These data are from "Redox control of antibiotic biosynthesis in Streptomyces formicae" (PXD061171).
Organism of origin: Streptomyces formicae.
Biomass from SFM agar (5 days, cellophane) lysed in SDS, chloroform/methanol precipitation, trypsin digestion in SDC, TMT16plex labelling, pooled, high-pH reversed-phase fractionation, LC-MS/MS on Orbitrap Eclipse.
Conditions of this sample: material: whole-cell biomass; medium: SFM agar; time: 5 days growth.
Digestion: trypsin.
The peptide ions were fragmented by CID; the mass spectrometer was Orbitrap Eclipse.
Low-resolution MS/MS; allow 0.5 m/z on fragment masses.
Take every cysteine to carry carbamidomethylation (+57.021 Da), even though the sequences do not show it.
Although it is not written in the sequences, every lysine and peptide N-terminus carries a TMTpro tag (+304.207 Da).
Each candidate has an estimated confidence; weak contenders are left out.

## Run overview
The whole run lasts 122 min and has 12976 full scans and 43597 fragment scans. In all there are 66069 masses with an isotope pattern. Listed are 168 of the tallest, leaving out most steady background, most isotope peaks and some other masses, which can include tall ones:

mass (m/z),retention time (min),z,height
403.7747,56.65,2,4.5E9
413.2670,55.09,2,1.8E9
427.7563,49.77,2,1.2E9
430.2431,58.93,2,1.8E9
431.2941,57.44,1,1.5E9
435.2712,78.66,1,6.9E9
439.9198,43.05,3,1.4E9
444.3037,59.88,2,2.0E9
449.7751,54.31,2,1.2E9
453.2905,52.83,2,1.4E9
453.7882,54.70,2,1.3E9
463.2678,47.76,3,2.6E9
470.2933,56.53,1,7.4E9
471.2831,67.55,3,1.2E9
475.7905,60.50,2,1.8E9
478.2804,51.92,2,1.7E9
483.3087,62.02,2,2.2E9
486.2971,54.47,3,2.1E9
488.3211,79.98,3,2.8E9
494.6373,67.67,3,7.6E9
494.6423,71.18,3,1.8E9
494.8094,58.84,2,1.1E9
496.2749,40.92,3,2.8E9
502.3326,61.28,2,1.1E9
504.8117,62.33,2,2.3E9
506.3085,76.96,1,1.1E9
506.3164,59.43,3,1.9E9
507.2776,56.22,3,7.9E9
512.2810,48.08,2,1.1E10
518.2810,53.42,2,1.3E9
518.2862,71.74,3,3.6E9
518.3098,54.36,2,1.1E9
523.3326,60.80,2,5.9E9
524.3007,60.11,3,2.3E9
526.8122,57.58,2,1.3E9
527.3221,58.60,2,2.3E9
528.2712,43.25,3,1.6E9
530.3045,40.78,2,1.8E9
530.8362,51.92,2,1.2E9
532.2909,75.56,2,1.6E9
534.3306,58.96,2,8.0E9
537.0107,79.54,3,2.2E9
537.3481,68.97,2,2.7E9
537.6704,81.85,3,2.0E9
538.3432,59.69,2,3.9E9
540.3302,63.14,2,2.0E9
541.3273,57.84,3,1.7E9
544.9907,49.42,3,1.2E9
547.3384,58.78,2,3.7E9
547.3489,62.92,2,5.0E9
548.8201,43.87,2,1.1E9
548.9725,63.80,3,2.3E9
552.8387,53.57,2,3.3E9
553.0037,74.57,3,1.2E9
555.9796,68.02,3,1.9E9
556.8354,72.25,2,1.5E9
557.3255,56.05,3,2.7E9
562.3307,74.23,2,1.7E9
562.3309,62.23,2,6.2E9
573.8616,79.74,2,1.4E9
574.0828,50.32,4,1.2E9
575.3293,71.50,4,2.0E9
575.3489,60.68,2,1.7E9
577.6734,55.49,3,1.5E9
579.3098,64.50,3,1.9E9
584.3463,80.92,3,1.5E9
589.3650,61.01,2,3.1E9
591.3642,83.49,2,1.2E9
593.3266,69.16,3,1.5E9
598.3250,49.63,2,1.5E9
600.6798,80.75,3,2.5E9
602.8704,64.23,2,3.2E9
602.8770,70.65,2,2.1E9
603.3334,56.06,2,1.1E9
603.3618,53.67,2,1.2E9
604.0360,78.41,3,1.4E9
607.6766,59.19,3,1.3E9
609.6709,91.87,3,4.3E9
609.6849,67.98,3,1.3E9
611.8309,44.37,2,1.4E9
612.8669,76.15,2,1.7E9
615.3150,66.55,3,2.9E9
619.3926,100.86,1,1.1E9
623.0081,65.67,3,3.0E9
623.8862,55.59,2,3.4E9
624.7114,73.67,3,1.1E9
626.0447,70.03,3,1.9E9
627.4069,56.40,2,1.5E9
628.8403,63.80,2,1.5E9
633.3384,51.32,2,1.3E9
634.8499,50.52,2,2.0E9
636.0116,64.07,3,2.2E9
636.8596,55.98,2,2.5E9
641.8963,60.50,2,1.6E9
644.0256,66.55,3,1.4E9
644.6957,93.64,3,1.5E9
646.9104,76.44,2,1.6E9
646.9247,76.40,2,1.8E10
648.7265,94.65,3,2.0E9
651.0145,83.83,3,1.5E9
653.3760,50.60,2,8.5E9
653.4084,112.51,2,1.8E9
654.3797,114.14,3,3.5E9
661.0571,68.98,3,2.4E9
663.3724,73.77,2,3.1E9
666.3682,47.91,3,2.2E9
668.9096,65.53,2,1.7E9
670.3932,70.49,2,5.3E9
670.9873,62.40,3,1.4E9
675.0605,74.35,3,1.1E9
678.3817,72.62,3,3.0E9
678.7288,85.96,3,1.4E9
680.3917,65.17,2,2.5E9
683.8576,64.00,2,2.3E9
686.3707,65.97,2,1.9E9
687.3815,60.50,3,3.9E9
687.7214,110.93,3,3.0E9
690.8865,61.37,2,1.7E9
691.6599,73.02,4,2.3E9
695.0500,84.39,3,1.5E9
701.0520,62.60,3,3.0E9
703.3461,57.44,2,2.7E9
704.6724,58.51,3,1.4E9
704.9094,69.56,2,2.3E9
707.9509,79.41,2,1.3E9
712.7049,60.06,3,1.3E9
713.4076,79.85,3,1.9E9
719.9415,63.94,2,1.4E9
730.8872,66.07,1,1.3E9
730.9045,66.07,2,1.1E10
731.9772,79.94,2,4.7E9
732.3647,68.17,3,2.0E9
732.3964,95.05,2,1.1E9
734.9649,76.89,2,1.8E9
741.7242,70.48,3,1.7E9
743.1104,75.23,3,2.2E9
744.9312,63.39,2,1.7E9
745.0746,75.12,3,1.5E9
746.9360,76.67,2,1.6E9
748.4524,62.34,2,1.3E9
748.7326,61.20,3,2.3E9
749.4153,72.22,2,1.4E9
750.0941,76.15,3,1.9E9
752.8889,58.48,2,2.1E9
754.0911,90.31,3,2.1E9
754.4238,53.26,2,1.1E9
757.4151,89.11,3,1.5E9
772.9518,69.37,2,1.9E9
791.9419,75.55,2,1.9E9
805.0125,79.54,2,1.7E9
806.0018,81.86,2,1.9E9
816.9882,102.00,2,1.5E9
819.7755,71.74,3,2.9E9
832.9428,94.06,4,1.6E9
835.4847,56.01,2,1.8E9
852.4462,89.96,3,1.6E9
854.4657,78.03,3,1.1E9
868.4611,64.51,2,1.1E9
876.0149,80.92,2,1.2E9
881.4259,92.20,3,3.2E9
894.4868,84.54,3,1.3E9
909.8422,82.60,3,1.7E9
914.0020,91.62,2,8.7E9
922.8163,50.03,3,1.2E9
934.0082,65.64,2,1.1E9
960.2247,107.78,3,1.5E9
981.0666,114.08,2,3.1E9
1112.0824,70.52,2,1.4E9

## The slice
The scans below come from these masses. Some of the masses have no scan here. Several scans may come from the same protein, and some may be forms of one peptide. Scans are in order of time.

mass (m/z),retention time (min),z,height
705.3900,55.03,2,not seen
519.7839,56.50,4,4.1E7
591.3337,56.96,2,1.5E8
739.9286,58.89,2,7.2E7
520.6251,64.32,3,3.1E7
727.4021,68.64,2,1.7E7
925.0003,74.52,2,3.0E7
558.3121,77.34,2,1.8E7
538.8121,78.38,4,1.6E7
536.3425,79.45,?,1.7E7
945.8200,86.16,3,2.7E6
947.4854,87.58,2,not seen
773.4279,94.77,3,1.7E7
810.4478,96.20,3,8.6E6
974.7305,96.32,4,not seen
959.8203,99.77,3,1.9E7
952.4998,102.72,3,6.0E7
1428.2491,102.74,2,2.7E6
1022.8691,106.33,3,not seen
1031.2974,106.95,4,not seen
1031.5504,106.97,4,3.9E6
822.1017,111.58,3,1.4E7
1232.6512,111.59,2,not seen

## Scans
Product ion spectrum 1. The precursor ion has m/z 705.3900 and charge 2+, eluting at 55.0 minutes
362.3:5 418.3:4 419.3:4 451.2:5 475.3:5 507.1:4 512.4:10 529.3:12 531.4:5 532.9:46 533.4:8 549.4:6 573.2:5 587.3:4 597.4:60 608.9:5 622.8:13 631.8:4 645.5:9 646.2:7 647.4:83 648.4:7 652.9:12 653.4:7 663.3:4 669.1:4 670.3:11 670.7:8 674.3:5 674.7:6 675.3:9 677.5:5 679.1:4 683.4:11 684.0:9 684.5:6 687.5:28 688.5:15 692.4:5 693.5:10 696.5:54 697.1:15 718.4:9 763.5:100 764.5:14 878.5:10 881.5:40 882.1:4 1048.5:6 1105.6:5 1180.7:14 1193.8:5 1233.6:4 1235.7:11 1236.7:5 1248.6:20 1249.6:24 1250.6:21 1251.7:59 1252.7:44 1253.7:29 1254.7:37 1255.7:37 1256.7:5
Explained peaks: 362.3 b1, 419.3 b2, 512.4 y5-NH3, 529.3 y5, 647.4 b4, 648.4 b4+i, 674.3 y6-H2O, 675.3 y6-NH3, 692.4 y6, 696.5 prec-H2O(2+), 718.4 b5, 763.5 y7, 764.5 y7+i, 878.5 y8, 881.5 b6, 1048.5 y10, 1235.7 b10, 1236.7 b10+i
Match: GGIDAYPGTVR
Certainty: 99%
From: Beta-phosphoglucomutase (KY5_7209, A0A291QL20)

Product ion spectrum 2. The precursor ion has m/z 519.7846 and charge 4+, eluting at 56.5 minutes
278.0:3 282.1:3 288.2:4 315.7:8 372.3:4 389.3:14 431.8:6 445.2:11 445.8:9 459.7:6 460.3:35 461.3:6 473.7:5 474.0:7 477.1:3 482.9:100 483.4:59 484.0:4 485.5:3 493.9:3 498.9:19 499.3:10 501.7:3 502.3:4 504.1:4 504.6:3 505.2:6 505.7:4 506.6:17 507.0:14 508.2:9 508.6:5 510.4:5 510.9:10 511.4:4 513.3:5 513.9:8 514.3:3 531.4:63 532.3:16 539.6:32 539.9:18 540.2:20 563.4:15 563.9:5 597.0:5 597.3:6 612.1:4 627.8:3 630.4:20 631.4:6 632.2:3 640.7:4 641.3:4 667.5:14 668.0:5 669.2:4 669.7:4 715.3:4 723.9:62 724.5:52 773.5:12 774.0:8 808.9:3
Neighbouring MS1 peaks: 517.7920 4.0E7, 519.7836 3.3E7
Explained peaks: 288.2 y2, 389.3 y3, 460.3 y4, 461.3 y4+i, 482.9 b11(3+), 531.4 y5, 532.3 y5+i, 539.9 b13(3+), 563.4 b14(3+), 630.4 y6, 631.4 y6+i, 667.5 b10(2+) or y13-H2O(2+), 723.9 b11(2+), 773.5 b12(2+) or y15-H2O(2+)
Match: AHPDHPGTSELVAATLR
Certainty: 99%
From: 2,5-dioxovalerate dehydrogenase (KY5_1790c, A0A291Q5J3)

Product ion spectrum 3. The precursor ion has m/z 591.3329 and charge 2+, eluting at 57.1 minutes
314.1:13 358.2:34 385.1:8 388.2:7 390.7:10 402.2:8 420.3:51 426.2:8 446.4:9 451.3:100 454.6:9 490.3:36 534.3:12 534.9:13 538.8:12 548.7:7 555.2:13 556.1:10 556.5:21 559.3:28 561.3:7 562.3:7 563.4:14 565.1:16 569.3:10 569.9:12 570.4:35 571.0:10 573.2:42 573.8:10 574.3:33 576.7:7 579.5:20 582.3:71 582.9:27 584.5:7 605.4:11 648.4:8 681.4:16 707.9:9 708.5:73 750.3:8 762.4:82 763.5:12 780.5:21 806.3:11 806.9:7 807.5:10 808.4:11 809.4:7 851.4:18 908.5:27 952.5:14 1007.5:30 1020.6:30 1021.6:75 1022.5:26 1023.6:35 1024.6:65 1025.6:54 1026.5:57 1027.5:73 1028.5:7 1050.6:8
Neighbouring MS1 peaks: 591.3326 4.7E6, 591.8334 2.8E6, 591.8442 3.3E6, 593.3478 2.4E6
Explained peaks: 402.2 y4, 420.3 b1, 534.3 b2, 582.3 prec-H2O(2+), 648.4 y6, 681.4 b3, 762.4 y7, 763.5 y7+i, 780.5 b4, 851.4 b5, 908.5 b6, 1007.5 b7
Match: DNFVAGVR
Certainty: 99%
From: 2,5-dioxovalerate dehydrogenase (KY5_1790c, A0A291Q5J3)

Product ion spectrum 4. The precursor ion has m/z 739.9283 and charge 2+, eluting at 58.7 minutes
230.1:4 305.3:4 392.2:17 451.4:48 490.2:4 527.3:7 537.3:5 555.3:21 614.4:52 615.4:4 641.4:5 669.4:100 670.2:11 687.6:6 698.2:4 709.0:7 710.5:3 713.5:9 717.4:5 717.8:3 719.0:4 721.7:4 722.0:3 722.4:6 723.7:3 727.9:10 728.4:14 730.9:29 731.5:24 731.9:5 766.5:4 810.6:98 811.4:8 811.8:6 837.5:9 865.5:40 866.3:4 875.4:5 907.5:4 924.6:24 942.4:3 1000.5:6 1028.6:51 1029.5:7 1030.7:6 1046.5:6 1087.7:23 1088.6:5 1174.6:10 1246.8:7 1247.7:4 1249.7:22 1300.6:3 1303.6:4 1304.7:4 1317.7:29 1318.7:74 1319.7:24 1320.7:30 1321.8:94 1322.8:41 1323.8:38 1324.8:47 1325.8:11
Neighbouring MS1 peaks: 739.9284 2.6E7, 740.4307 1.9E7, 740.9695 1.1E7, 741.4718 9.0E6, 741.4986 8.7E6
Explained peaks: 392.2 b1, 451.4 y1, 527.3 a2, 537.3 b2-H2O, 555.3 b2, 614.4 y2, 615.4 y2+i, 641.4 a3, 669.4 b3, 670.2 b3+i, 713.5 y3, 730.9 prec-H2O(2+), 766.5 b4, 810.6 y4, 811.4 y4+i, 837.5 a5, 865.5 b5, 866.3 b5+i, 907.5 y5-NH3, 924.6 y5, 1028.6 b6, 1029.5 b6+i, 1087.7 y6, 1088.6 y6+i
Match: SYNPVYK
Certainty: 99%
From: Dihydroorotase (pyrC, A0A291Q459)

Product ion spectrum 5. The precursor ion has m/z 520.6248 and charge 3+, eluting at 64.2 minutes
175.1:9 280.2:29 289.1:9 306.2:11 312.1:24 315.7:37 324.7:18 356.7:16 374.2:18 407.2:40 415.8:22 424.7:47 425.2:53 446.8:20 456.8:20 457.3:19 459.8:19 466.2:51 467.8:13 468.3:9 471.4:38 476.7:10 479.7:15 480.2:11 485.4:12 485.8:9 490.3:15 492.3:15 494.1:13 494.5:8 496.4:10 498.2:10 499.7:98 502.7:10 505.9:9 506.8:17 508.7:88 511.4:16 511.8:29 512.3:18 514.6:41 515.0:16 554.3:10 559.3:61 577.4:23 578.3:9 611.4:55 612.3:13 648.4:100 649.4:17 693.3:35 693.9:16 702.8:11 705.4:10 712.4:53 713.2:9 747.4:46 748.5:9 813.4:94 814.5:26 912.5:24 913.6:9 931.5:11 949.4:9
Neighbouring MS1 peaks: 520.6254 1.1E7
Explained peaks: 175.1 y1, 306.2 y4(2+), 312.1 y2, 356.7 y5(2+), 374.2 b5(2+), 407.2 y6(2+) or y3-H2O, 415.8 b6-H2O(2+), 424.7 b6(2+), 425.2 y3, 456.8 y7(2+), 466.2 b7-H2O(2+), 490.3 b2, 492.3 y8(2+), 514.6 prec-H2O(3+), 559.3 b3-H2O or b8-H2O(2+), 577.4 b3, 578.3 b3+i, 611.4 y4, 612.3 y4+i, 648.4 b4, 649.4 b4+i, 693.3 b10(2+), 712.4 y5, 747.4 b5, 748.5 b5+i, 813.4 y6, 814.5 y6+i, 912.5 y7, 913.6 y7+i, 931.5 b7-H2O, 949.4 b7
Match: GQSAVTTWLHR
Certainty: 99%
From: RNA polymerase sigma-70 factor (KY5_4051, A0A291QBI9)

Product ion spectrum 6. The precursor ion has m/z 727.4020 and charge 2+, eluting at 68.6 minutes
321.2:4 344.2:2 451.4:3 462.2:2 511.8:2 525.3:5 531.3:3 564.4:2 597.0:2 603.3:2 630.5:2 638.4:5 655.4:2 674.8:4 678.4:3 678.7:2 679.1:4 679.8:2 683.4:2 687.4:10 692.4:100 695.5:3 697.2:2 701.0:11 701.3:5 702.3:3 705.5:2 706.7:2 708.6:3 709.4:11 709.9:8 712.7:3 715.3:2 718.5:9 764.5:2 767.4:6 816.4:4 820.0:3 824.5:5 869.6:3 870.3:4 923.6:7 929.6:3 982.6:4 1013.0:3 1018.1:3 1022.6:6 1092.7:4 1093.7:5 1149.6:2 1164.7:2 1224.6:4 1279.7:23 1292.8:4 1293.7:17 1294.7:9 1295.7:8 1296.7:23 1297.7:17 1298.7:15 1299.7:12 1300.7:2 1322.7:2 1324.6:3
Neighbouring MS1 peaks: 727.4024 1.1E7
Explained peaks: 525.3 b2, 531.3 y5, 630.5 y6, 638.4 b3, 687.4 y7, 718.5 prec-H2O(2+), 767.4 b4, 816.4 y8, 824.5 b5, 923.6 b6, 929.6 y9, 1022.6 b7, 1092.7 y10, 1093.7 b8, 1164.7 b9, 1279.7 b10
Match: GYLEGVVAADR
Certainty: 99%
From: M48 family metallopeptidase (J4032_06375, A0ABY3WL26)

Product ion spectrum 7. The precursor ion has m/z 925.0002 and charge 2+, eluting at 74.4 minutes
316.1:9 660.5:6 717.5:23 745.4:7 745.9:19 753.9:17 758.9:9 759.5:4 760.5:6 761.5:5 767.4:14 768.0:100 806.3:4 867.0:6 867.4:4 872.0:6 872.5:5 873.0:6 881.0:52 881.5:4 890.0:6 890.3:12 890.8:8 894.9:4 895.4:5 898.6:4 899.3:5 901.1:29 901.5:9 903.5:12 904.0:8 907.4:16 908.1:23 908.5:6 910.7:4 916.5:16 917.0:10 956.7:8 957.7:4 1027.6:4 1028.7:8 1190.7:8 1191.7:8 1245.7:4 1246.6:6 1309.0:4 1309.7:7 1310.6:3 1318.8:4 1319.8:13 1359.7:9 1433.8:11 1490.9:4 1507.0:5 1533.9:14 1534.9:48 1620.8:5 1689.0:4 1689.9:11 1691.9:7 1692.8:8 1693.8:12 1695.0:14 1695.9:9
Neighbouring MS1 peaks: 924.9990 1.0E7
Explained peaks: 316.1 y3, 760.5 b3, 767.4 b10(2+), 956.7 b5, 957.7 b5+i, 1027.6 b6, 1190.7 b7, 1245.7 y11, 1318.8 b8, 1533.9 b10
Match: WLRPVAYQNTPEA
Certainty: 80%
From: 2,5-dioxovalerate dehydrogenase (KY5_1790c, A0A291Q5J3), if the peptide is right

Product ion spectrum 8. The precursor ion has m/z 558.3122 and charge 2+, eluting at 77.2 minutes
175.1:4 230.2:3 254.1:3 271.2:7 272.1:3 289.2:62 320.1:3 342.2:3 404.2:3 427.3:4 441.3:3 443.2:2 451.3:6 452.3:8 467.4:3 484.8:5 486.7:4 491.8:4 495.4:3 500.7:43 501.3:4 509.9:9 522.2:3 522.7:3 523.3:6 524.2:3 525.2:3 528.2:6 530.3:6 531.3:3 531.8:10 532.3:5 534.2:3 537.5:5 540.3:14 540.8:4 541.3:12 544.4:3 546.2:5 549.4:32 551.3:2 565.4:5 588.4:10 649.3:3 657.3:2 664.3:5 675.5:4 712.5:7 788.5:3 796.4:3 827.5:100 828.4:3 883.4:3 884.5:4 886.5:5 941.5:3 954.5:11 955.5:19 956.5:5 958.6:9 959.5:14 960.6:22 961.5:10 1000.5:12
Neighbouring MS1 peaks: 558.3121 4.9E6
Explained peaks: 175.1 y1, 271.2 y3-H2O, 289.2 y3, 404.2 y4, 452.3 b1, 537.5 a2, 549.4 prec-H2O(2+), 551.3 y5, 565.4 b2, 664.3 y6, 712.5 b3, 827.5 b4, 828.4 b4+i, 884.5 b5, 941.5 b6
Match: FLFDGGR
Certainty: 98%
From: Putative ATP/GTP-binding protein (KY5_0870c, A0A291Q2Z8)

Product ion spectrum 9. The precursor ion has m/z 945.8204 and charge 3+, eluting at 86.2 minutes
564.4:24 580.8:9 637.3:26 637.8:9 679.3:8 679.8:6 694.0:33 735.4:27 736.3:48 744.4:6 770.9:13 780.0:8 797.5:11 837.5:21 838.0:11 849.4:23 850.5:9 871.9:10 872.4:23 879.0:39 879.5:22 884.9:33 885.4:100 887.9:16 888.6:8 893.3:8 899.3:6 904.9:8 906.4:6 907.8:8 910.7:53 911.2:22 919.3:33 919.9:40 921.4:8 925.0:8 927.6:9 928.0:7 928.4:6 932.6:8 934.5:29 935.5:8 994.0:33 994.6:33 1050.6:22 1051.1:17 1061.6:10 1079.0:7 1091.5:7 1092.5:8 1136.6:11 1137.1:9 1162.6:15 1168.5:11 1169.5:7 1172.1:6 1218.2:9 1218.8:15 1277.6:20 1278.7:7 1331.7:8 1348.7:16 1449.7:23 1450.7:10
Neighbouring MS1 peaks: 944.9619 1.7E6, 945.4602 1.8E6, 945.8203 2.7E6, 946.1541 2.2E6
Explained peaks: 564.4 y5, 580.8 b7(2+), 637.3 b8(2+), 679.3 y6, 694.0 b9(2+), 736.3 y7, 744.4 b10(2+), 770.9 b11-H2O(2+), 780.0 b11(2+), 797.5 b4, 837.5 b12(2+), 849.4 y8, 850.5 y8+i, 879.0 b13-H2O(2+), 887.9 b13(2+), 906.4 a5, 934.5 b5, 935.5 b5+i, 994.0 b15(2+), 1050.6 b16(2+), 1061.6 y10, 1079.0 b17(2+), 1136.6 b18(2+), 1162.6 y11, 1172.1 b19(2+), 1277.6 y12, 1278.7 y12+i, 1348.7 y13, 1449.7 y14, 1450.7 y14+i
Match: YAEEHPELLTADTIVIGDAGNFR
Certainty: 99%
From: Catalyzes the cleavage of p-aminobenzoyl-glutamate to p-aminobenzoate and glutamate, subunit A (KY5_0868, A0A291Q315)

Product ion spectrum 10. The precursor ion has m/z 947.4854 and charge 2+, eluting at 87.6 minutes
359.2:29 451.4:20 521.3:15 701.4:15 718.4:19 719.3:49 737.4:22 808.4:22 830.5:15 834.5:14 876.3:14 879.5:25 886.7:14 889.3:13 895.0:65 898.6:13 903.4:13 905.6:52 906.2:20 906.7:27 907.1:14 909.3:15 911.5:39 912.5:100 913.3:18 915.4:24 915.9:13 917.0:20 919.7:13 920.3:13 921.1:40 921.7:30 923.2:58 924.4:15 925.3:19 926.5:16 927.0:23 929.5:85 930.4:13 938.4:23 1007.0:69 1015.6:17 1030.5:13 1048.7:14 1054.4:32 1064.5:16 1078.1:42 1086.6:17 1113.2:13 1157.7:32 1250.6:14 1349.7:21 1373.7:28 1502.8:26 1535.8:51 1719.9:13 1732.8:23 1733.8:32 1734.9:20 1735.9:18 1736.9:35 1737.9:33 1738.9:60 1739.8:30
Explained peaks: 359.2 y3, 521.3 b2, 737.4 b4, 808.4 b5, 830.5 y7, 879.5 b6, 938.4 prec-H2O(2+), 1015.6 y9, 1064.5 b8, 1086.6 y10, 1157.7 y11, 1250.6 b9, 1349.7 b10, 1373.7 y13, 1502.8 y14, 1535.8 b12, 1719.9 b14
Match: SESEAAANWVADALR
Certainty: 99%
From: Catalyzes the cleavage of p-aminobenzoyl-glutamate to p-aminobenzoate and glutamate, subunit A (KY5_0868, A0A291Q315)

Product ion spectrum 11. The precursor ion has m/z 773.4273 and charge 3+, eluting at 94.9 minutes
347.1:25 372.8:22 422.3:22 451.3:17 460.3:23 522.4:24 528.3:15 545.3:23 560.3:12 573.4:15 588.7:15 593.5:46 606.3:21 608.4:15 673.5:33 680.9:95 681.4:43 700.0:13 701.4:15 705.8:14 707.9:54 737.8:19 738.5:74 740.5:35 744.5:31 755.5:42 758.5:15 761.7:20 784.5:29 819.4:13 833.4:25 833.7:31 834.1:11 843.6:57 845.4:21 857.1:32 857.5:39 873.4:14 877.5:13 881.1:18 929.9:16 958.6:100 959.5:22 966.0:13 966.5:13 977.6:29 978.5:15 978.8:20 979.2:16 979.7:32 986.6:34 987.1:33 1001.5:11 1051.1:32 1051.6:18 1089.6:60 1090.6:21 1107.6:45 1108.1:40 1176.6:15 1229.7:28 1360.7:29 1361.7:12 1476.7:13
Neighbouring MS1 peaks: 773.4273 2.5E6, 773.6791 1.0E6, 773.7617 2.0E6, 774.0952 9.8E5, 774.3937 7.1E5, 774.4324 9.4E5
Explained peaks: 347.1 y3, 372.8 b5(2+), 460.3 y4, 545.3 y11(2+), 560.3 b3, 573.4 y5, 588.7 y12(2+), 606.3 b10-H2O(2+), 673.5 b4, 680.9 y14(2+), 701.4 y7, 738.5 y15(2+), 740.5 y8-H2O, 744.5 b5, 758.5 y8, 843.6 b6, 845.4 y9, 873.4 b16(2+), 929.9 b17(2+) or y19(2+), 958.6 b7, 959.5 b7+i, 977.6 b18-H2O(2+), 986.6 b18(2+), 1089.6 y11, 1090.6 y11+i, 1176.6 y12, 1229.7 b10, 1360.7 y14, 1361.7 y14+i
Match: VGVLAVDPSSPFSGGALLGDR
Certainty: 99%
From: Putative periplasmic protein kinase ArgK and related GTPases of G3E family (KY5_5518, A0A291QG88)

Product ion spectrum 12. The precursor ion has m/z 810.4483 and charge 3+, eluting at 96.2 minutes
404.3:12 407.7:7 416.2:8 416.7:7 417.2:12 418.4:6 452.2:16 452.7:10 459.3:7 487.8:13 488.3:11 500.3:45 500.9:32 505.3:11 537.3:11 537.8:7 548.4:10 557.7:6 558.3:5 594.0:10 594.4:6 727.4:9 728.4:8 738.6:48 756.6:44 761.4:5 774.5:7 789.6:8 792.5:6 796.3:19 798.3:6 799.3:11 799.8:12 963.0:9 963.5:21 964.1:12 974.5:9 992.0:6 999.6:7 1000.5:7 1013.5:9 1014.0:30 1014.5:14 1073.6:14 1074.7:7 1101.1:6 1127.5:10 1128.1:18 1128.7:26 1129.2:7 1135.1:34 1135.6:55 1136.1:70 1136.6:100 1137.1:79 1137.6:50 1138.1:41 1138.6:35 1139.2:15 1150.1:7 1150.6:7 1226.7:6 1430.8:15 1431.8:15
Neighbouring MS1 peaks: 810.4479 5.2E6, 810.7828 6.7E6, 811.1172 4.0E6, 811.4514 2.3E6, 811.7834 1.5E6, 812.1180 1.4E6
Explained peaks: 404.3 b1, 459.3 y4, 487.8 b7(2+), 500.3 y10(2+), 505.3 b2, 537.3 b8(2+), 557.7 y11(2+), 594.0 b9(2+), 727.4 y7-NH3, 798.3 y8-NH3, 799.8 y16(2+), 963.5 y19(2+), 974.5 b7, 999.6 y10, 1014.0 y20(2+), 1073.6 b8, 1074.7 b8+i, 1128.1 b20(2+), 1226.7 y12-NH3, 1430.8 b11, 1431.8 b11+i
Match: VTPTEAAVIEDALAGVEAGRR
Certainty: 90%
From: Beta-phosphoglucomutase (KY5_7209, A0A291QL20)

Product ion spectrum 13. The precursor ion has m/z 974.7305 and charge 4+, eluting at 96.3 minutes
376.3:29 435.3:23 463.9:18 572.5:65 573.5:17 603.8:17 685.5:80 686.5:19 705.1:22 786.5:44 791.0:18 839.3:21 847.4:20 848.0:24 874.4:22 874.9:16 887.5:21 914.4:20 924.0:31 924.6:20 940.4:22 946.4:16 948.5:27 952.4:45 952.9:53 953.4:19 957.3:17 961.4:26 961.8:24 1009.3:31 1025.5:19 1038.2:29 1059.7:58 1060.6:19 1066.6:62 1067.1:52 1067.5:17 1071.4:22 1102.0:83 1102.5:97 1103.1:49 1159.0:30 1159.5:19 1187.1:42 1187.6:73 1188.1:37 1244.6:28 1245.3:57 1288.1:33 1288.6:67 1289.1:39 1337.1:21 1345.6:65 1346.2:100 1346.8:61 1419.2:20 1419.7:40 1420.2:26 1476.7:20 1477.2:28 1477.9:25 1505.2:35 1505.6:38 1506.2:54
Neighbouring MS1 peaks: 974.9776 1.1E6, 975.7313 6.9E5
Explained peaks: 376.3 b1, 572.5 b3, 573.5 b3+i, 685.5 b4, 686.5 b4+i, 705.1 b11(2+), 786.5 b5, 887.5 b6, 924.0 y16(2+), 952.9 y17(2+), 1009.3 y18(2+), 1025.5 b18(2+), 1059.7 b8, 1060.6 b8+i, 1066.6 y19(2+), 1071.4 y30(3+), 1102.0 y20(2+), 1159.0 y21(2+), 1187.1 y22(2+), 1244.6 y23(2+), 1288.6 y24(2+), 1345.6 y25(2+), 1419.2 y26(2+), 1476.7 y27(2+), 1505.6 y28(2+)
Match: APVLTTGDFDSDGLADLGVAYWTEGEPSTQSHVR
Certainty: 99%
From: Putative integrin-like protein (KY5_0175c, A0A291Q101)

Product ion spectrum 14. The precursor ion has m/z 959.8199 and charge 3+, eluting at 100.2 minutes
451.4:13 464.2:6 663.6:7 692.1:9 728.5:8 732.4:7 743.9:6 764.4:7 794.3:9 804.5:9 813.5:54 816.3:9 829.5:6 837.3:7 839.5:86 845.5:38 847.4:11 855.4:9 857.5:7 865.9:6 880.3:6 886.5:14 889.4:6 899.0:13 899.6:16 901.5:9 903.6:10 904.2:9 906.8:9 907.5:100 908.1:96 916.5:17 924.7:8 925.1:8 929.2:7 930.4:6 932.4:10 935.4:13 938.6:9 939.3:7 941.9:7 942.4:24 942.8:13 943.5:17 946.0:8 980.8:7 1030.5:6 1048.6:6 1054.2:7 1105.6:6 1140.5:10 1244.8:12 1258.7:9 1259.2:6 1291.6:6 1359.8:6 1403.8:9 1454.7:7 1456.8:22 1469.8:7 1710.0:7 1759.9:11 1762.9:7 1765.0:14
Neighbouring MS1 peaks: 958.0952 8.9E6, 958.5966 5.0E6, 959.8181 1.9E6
Explained peaks: none
Match: unknown

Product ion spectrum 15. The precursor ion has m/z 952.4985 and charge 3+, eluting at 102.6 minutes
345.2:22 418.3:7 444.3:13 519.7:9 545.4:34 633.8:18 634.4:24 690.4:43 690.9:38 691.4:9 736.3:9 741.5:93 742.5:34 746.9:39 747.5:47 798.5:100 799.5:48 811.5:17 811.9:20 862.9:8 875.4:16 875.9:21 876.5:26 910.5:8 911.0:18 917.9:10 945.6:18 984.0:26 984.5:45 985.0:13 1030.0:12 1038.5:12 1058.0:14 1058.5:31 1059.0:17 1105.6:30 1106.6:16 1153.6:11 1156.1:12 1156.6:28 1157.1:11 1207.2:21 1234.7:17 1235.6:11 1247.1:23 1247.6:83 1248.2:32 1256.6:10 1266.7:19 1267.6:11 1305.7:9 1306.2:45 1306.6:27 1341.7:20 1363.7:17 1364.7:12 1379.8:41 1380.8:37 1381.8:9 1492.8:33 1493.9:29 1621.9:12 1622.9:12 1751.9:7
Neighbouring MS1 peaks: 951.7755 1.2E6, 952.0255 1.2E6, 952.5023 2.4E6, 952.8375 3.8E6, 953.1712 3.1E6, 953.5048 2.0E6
Explained peaks: 345.2 y3, 418.3 b1, 444.3 y4, 519.7 b7(2+), 545.4 y5, 633.8 b9(2+), 690.4 b10(2+), 741.5 y7, 742.5 y7+i, 746.9 b11(2+), 798.5 y8, 799.5 y8+i, 811.9 b12(2+), 875.4 b6, 875.9 b13(2+), 945.6 y9, 1030.0 b15(2+), 1038.5 b7, 1058.0 b16(2+), 1105.6 y10, 1153.6 b8, 1156.1 b18(2+), 1234.7 y11, 1235.6 y11+i, 1247.1 b20-H2O(2+), 1256.6 b20(2+), 1266.7 b9, 1267.6 b9+i, 1306.2 b21(2+), 1363.7 y12, 1364.7 y12+i, 1379.8 b10, 1380.8 b10+i, 1492.8 b11, 1493.9 b11+i, 1621.9 b12, 1622.9 b12+i
Match: IAEEGAYDLLLEECFGPVTVVAR
Certainty: 99%
From: 2,5-dioxovalerate dehydrogenase (KY5_1790c, A0A291Q5J3)

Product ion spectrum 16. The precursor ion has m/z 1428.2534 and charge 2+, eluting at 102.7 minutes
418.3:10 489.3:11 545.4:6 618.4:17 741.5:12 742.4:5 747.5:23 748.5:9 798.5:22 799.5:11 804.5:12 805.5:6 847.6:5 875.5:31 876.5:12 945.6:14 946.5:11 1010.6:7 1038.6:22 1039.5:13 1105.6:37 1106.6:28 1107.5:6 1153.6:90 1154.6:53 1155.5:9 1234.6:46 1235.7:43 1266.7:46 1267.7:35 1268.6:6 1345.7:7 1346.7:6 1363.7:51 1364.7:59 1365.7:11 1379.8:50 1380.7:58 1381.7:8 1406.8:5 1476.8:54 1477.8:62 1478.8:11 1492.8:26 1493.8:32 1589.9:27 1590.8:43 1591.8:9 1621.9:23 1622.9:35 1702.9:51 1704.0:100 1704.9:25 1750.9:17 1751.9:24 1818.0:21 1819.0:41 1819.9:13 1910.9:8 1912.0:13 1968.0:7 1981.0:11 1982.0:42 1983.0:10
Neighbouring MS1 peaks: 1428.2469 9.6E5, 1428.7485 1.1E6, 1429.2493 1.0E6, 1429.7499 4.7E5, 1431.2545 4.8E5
The same neutral mass as scan 15, at another charge and at about the same time. Shared peaks include that scan's b12, y5, y7, y8, y9, y10, y11 and y12.
Explained peaks: 418.3 b1, 489.3 b2, 545.4 y5, 618.4 b3, 741.5 y7, 742.4 y7+i, 747.5 b4, 748.5 b4+i, 798.5 y8, 799.5 y8+i, 804.5 b5, 805.5 b5+i, 847.6 a6, 875.5 b6, 876.5 b6+i, 945.6 y9, 1010.6 a7, 1038.6 b7, 1039.5 b7+i, 1105.6 y10, 1106.6 y10+i, 1153.6 b8, 1154.6 b8+i, 1234.6 y11, 1235.7 y11+i, 1266.7 b9, 1267.7 b9+i, 1345.7 y12-H2O, 1363.7 y12, 1379.8 b10, 1476.8 y13, 1492.8 b11, 1589.9 y14, 1621.9 b12, 1702.9 y15, 1750.9 b13, 1818.0 y16, 1910.9 b14, 1981.0 y17
Match: IAEEGAYDLLLEECFGPVTVVAR
Certainty: 90%
From: 2,5-dioxovalerate dehydrogenase (KY5_1790c, A0A291Q5J3)

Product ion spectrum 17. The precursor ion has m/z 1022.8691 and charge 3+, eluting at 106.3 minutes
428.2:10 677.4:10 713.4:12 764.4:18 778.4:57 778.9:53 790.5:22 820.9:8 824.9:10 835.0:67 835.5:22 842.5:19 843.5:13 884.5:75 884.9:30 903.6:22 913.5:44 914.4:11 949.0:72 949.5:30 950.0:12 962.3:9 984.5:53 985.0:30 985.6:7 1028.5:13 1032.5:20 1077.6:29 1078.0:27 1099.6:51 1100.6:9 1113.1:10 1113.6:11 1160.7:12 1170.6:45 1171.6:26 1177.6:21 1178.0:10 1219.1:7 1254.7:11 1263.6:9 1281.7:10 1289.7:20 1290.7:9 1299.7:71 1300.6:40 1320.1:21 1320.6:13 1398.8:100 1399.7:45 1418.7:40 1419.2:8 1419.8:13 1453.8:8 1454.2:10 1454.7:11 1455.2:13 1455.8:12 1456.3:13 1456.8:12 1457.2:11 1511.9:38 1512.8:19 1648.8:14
Explained peaks: 428.2 y4, 677.4 b4, 713.4 y7, 778.4 b12(2+), 790.5 b5, 824.9 y16(2+), 835.0 b13(2+), 842.5 y8, 843.5 y8+i, 884.5 b14(2+), 903.6 b6, 913.5 y9, 914.4 y9+i, 949.0 b15(2+), 984.5 b16(2+), 1028.5 y10, 1032.5 b7, 1077.6 b18(2+), 1099.6 y11, 1100.6 y11+i, 1113.1 b19(2+), 1160.7 b9, 1170.6 y12, 1171.6 y12+i, 1177.6 b20(2+), 1219.1 b21-H2O(2+), 1254.7 b22-H2O(2+), 1263.6 b22(2+), 1281.7 y13-H2O, 1289.7 b10, 1290.7 b10+i, 1299.7 y13, 1300.6 y13+i, 1320.1 b23(2+), 1398.8 y14, 1399.7 y14+i, 1418.7 b11, 1511.9 y15, 1512.8 y15+i, 1648.8 y16
Match: TAAELLEGAEEHLVEAADAETALGPVR
Certainty: 99%
From: 2,5-dioxovalerate dehydrogenase (KY5_1790c, A0A291Q5J3)

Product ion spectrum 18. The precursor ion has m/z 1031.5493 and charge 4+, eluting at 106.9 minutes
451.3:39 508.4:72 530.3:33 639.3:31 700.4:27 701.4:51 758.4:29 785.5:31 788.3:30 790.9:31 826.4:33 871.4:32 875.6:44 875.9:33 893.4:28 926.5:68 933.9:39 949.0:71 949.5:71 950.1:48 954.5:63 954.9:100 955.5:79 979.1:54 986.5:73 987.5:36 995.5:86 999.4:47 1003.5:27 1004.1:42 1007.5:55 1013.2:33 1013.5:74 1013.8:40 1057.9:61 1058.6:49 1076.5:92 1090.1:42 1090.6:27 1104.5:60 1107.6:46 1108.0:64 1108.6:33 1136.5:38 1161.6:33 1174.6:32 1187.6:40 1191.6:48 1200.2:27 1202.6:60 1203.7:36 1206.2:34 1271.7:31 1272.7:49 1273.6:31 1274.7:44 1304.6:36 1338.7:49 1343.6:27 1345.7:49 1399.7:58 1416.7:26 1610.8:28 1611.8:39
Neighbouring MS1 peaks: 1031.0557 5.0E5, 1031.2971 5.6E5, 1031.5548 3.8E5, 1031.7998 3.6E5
Explained peaks: 451.3 y1, 508.4 y2, 700.4 b11(2+), 1004.1 y18(2+), 1104.5 y20(2+), 1108.0 b19(2+), 1136.5 b20(2+), 1271.7 b23(2+), 1304.6 y24(2+), 1399.7 b11
Match: VLGGEAQDVLIDGETIEAVGTGLSAEGAEVVEAEGK via the M+2 peak
Certainty: 90%
From: Dihydroorotase (pyrC, A0A291Q459)

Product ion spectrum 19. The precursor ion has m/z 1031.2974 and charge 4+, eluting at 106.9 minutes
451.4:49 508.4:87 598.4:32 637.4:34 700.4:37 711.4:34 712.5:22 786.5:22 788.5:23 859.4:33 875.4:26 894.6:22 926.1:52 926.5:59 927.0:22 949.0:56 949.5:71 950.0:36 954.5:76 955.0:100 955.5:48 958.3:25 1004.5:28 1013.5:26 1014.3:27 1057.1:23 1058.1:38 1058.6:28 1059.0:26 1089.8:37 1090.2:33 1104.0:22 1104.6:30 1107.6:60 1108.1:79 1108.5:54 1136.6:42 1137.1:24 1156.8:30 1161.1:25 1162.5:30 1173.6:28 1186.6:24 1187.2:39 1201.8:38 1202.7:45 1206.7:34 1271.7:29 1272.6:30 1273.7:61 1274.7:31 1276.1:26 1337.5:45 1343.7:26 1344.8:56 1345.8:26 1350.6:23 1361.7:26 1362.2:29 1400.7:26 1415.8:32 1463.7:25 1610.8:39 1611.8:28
Explained peaks: 451.4 y1, 508.4 y2, 637.4 y3, 711.4 y11(2+), 786.5 b13(2+), 875.4 y15(2+), 926.1 y16(2+), 954.5 y17(2+), 1004.5 y18(2+), 1058.1 b18(2+), 1104.0 y20(2+), 1108.1 b19(2+), 1173.6 b9, 1186.6 b21(2+), 1271.7 b23(2+), 1276.1 y23(2+), 1350.6 b25(2+), 1361.7 y25(2+)
Match: VLGGEAQDVLIDGETIEAVGTGLSAEGAEVVEAEGK via the M+1 peak
Certainty: 90%
From: Dihydroorotase (pyrC, A0A291Q459)

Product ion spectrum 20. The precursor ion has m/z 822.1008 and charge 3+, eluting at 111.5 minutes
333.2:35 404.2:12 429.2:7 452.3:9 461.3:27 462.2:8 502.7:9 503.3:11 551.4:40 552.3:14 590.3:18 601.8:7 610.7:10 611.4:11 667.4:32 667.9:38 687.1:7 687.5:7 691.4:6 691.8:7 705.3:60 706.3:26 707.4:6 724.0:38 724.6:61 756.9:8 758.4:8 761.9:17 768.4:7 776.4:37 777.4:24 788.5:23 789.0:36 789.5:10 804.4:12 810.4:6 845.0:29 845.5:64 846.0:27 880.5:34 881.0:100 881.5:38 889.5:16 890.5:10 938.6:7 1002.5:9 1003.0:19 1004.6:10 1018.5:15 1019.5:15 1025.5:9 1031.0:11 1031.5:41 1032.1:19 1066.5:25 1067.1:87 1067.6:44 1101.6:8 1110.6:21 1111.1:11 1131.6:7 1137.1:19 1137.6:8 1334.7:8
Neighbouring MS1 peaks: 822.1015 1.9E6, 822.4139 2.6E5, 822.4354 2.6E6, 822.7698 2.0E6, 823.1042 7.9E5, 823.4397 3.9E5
Explained peaks: 333.2 y3, 404.2 y4, 452.3 b1, 461.3 y5, 462.2 y5+i, 551.4 b2, 552.3 b2+i, 590.3 y6, 667.4 b10(2+), 687.5 b4-H2O, 705.3 y7, 706.3 y7+i, 724.0 b11(2+), 758.4 y8-H2O, 776.4 y8, 788.5 b12(2+), 845.5 b13(2+), 880.5 y17(2+) or b14(2+), 889.5 y9, 890.5 y9+i, 1003.0 b16(2+), 1004.6 b7, 1018.5 y10, 1031.0 b17(2+), 1066.5 b18(2+), 1131.6 y11
Match: FVPGEAVTDLLELADEGASAR
Certainty: 99%
From: Regulatory protein (KY5_7601, A0A291QLP7)

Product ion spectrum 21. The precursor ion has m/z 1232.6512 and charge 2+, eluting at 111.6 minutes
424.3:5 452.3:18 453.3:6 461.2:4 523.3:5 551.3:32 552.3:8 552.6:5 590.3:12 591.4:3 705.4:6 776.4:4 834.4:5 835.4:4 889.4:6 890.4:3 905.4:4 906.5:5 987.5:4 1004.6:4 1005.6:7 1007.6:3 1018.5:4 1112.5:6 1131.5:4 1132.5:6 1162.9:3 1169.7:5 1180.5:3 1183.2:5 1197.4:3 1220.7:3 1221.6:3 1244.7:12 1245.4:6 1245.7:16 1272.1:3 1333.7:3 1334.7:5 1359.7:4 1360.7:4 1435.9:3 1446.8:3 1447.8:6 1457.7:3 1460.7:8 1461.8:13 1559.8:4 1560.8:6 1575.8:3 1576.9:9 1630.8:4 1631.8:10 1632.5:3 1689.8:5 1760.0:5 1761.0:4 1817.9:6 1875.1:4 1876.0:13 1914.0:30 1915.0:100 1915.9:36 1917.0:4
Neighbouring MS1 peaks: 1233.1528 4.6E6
The same neutral mass as scan 20, in a different charge state and at about the same time. Shared peaks include scan 20's b2, b7, y5, y6, y8, y9, y10 and y11.
Explained peaks: 424.3 a1, 452.3 b1, 453.3 b1+i, 461.2 y5, 523.3 a2, 551.3 b2, 552.3 b2+i, 590.3 y6, 591.4 y6+i, 776.4 y8, 834.4 b5, 889.4 y9, 890.4 y9+i, 905.4 b6, 987.5 b7-NH3, 1004.6 b7, 1018.5 y10, 1131.5 y11, 1220.7 b9, 1221.6 b9+i, 1244.7 y12, 1333.7 b10, 1359.7 y13, 1360.7 y13+i, 1446.8 b11, 1460.7 y14, 1559.8 y15, 1575.8 b12, 1630.8 y16, 1760.0 b14, 1761.0 b14+i, 1875.1 b15, 1914.0 y19
Match: FVPGEAVTDLLELADEGASAR
Certainty: 99%
From: Regulatory protein (KY5_7601, A0A291QLP7)

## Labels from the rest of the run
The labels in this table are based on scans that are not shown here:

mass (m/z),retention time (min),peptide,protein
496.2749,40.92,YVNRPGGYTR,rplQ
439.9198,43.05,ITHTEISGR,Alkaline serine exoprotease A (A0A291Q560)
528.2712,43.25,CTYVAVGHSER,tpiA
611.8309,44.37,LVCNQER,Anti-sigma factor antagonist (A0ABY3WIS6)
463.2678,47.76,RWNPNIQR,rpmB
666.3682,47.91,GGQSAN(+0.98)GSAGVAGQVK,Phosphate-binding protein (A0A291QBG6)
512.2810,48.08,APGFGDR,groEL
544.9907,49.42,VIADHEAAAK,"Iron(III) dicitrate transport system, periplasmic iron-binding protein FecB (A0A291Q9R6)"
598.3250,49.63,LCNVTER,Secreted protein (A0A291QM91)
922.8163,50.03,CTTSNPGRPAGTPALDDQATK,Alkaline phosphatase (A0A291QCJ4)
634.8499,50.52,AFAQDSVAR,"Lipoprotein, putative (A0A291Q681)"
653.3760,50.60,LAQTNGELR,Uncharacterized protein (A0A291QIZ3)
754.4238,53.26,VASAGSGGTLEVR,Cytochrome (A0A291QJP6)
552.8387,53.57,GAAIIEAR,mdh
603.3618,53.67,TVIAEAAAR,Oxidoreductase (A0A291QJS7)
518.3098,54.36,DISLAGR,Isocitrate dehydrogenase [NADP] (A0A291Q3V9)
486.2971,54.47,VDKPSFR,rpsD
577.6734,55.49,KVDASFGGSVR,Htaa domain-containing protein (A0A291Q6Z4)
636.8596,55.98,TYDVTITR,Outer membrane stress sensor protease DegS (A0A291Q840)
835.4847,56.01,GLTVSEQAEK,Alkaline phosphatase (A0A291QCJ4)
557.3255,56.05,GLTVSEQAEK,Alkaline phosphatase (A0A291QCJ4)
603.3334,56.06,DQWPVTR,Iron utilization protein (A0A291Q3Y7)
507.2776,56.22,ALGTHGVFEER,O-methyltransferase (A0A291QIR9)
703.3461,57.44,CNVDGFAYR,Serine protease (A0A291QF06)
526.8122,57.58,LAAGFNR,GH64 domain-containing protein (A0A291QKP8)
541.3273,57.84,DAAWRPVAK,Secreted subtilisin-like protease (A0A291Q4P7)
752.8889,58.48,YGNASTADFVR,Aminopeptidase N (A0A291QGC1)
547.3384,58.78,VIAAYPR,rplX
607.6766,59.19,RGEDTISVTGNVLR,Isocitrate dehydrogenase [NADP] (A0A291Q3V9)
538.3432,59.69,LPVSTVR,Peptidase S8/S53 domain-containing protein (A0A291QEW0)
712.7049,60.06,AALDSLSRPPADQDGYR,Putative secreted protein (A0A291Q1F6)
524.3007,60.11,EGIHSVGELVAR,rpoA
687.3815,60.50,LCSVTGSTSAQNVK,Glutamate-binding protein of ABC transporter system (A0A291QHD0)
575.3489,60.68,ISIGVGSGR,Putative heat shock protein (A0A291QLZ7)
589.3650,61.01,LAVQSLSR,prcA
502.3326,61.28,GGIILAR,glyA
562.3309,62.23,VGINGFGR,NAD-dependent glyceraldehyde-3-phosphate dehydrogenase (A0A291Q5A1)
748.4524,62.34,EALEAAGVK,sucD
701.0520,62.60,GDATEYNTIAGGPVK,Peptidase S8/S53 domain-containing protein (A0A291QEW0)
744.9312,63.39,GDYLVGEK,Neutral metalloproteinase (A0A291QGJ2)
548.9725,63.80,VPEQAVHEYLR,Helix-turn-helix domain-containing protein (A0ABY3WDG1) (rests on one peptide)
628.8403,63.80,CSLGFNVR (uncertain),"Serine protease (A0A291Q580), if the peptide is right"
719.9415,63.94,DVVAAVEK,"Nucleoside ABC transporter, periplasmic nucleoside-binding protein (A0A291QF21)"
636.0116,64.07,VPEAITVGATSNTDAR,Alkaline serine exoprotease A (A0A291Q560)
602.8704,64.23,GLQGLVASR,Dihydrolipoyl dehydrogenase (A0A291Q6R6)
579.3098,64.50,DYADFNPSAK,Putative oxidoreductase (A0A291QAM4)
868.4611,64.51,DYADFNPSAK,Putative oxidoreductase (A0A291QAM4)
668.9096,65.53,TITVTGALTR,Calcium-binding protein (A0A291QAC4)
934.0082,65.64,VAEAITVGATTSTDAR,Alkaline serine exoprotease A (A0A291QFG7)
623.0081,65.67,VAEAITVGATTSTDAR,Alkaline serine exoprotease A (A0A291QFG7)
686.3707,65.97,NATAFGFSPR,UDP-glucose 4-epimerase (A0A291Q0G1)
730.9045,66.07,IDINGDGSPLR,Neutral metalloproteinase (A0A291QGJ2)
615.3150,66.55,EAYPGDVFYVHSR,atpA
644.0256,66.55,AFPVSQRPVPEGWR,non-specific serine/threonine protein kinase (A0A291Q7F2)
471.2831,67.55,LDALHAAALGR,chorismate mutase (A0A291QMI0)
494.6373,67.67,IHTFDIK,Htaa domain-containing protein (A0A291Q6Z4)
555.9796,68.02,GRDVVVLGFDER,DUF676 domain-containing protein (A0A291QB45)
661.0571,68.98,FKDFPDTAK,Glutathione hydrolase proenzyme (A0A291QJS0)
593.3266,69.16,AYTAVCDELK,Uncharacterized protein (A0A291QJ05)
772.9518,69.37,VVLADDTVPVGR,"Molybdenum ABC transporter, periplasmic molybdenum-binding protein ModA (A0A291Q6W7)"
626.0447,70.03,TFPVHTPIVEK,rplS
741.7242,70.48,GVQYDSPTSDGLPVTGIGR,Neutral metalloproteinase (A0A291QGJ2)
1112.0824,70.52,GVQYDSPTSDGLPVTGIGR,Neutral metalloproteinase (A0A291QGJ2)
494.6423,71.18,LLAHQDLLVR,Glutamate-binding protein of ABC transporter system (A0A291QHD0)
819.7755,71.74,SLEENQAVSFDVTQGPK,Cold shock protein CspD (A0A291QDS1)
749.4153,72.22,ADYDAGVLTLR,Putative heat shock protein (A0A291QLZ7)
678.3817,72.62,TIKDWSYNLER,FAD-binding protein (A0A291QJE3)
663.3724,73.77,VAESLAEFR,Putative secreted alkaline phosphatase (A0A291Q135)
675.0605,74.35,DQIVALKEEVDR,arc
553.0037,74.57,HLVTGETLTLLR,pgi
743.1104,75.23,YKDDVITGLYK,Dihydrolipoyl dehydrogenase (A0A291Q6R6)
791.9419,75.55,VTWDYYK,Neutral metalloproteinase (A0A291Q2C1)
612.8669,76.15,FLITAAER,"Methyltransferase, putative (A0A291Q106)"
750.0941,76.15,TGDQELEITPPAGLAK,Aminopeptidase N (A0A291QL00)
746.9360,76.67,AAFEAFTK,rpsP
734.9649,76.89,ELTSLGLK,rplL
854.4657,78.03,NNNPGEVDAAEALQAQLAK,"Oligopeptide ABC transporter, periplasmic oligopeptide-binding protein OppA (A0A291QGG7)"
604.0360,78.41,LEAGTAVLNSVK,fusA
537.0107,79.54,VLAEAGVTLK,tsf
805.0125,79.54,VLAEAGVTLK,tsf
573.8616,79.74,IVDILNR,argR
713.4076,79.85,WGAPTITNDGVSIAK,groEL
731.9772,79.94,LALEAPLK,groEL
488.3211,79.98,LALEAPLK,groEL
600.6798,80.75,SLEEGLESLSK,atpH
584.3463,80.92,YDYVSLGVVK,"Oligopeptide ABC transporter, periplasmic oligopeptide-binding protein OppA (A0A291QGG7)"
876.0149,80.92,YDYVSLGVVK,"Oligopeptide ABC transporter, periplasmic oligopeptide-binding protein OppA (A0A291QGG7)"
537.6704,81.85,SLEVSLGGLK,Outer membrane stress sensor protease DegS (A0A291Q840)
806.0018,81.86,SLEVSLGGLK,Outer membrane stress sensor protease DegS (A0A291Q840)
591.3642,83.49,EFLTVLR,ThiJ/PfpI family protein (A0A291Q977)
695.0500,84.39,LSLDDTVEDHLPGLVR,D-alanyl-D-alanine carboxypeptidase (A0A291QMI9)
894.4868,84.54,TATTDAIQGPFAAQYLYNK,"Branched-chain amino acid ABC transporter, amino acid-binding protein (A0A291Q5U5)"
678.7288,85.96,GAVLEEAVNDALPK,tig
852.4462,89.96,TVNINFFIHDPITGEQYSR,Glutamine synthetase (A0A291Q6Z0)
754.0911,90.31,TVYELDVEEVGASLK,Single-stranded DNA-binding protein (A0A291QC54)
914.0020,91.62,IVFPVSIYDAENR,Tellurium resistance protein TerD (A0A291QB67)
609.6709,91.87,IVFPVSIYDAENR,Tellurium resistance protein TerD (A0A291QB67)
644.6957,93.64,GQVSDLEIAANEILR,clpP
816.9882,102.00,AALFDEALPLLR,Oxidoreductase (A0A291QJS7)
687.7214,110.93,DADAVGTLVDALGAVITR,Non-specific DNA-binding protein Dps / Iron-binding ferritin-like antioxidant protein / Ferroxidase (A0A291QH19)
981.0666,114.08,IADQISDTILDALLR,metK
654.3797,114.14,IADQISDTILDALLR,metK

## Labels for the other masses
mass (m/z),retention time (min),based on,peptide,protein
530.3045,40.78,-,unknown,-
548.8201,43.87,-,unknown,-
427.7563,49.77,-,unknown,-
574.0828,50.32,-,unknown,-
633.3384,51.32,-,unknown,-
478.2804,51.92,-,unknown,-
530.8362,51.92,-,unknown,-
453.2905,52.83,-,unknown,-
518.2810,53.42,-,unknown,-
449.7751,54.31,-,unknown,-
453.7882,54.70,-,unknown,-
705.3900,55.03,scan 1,GGIDAYPGTVR,Beta-phosphoglucomutase (A0A291QL20)
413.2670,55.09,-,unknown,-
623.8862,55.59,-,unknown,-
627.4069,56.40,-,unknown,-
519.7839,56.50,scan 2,AHPDHPGTSELVAATLR,"2,5-dioxovalerate dehydrogenase (A0A291Q5J3)"
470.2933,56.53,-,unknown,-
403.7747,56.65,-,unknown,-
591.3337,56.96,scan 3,DNFVAGVR,"2,5-dioxovalerate dehydrogenase (A0A291Q5J3)"
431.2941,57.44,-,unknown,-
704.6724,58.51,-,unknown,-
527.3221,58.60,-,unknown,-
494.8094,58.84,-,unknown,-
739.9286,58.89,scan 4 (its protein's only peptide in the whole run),SYNPVYK,pyrC (rests on one peptide)
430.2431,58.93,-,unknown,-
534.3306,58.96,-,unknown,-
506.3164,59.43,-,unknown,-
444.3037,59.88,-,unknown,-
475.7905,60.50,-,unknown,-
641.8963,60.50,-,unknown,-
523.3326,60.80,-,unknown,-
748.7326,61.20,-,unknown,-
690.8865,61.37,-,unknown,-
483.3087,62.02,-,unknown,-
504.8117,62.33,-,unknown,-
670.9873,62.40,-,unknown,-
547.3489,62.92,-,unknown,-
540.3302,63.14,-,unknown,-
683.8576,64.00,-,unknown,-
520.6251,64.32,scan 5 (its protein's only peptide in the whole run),GQSAVTTWLHR,RNA polymerase sigma-70 factor (A0A291QBI9) (rests on one peptide)
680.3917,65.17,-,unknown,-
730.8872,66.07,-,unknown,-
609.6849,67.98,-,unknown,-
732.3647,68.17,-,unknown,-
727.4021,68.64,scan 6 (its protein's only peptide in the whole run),GYLEGVVAADR,M48 family metallopeptidase (A0ABY3WL26) (rests on one peptide)
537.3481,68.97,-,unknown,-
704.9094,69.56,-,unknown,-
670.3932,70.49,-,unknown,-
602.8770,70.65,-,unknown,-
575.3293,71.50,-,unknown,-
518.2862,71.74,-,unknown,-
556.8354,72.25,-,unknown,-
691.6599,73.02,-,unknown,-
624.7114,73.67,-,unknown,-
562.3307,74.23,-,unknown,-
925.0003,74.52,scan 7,WLRPVAYQNTPEA (uncertain),"2,5-dioxovalerate dehydrogenase (A0A291Q5J3), if the peptide is right"
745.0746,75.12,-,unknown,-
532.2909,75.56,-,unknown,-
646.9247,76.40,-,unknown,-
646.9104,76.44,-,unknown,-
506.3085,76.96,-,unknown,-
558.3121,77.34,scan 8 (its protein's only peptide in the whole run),FLFDGGR,Putative ATP/GTP-binding protein (A0A291Q2Z8) (rests on one peptide)
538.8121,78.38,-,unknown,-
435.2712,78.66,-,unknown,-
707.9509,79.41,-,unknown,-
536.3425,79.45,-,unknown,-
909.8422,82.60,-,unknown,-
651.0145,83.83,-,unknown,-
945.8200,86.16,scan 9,YAEEHPELLTADTIVIGDAGNFR,"Catalyzes the cleavage of p-aminobenzoyl-glutamate to p-aminobenzoate and glutamate, subunit A (A0A291Q315)"
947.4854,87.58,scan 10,SESEAAANWVADALR,"Catalyzes the cleavage of p-aminobenzoyl-glutamate to p-aminobenzoate and glutamate, subunit A (A0A291Q315)"
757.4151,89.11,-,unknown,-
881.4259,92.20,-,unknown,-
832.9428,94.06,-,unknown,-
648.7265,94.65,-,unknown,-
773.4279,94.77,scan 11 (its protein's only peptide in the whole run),VGVLAVDPSSPFSGGALLGDR,Putative periplasmic protein kinase ArgK and related GTPases of G3E family (A0A291QG88) (rests on one peptide)
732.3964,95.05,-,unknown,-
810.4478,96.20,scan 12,VTPTEAAVIEDALAGVEAGRR,Beta-phosphoglucomutase (A0A291QL20)
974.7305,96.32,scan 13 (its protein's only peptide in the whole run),APVLTTGDFDSDGLADLGVAYWTEGEPSTQSHVR,Putative integrin-like protein (A0A291Q101) (rests on one peptide)
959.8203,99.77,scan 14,unknown,-
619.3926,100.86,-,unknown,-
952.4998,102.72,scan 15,IAEEGAYDLLLEECFGPVTVVAR,"2,5-dioxovalerate dehydrogenase (A0A291Q5J3)"
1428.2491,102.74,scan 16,IAEEGAYDLLLEECFGPVTVVAR,"2,5-dioxovalerate dehydrogenase (A0A291Q5J3)"
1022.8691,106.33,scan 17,TAAELLEGAEEHLVEAADAETALGPVR,"2,5-dioxovalerate dehydrogenase (A0A291Q5J3)"
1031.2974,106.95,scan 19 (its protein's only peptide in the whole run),VLGGEAQDVLIDGETIEAVGTGLSAEGAEVVEAEGK via the M+1 peak,pyrC (rests on one peptide)
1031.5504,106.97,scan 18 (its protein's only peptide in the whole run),VLGGEAQDVLIDGETIEAVGTGLSAEGAEVVEAEGK via the M+2 peak,pyrC (rests on one peptide)
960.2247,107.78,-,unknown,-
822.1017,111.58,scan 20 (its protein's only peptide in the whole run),FVPGEAVTDLLELADEGASAR,Regulatory protein (A0A291QLP7) (rests on one peptide)
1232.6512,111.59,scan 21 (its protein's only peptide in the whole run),FVPGEAVTDLLELADEGASAR,Regulatory protein (A0A291QLP7) (rests on one peptide)
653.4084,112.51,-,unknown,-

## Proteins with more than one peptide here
- Scans 1 and 12: 2 peptides of Beta-phosphoglucomutase (KY5_7209, A0A291QL20). These scans cover residues 106-116 and 182-202 of its 245 residues.
- Scans 2, 3, 15, 16 and 17: 4 peptides of 2,5-dioxovalerate dehydrogenase (KY5_1790c, A0A291Q5J3). These scans cover residues 34-60, 146-162, 301-308 and 342-364 of its 489 residues. Scan 7 may belong here too.
- Scans 4, 18 and 19: 2 peptides of Dihydroorotase (pyrC, A0A291Q459). These scans cover residues 11-46 and 268-274 of its 428 residues.
- Scans 9 and 10: 2 peptides of Catalyzes the cleavage of p-aminobenzoyl-glutamate to p-aminobenzoate and glutamate, subunit A (KY5_0868, A0A291Q315). These scans cover residues 39-53 and 166-188 of its 451 residues.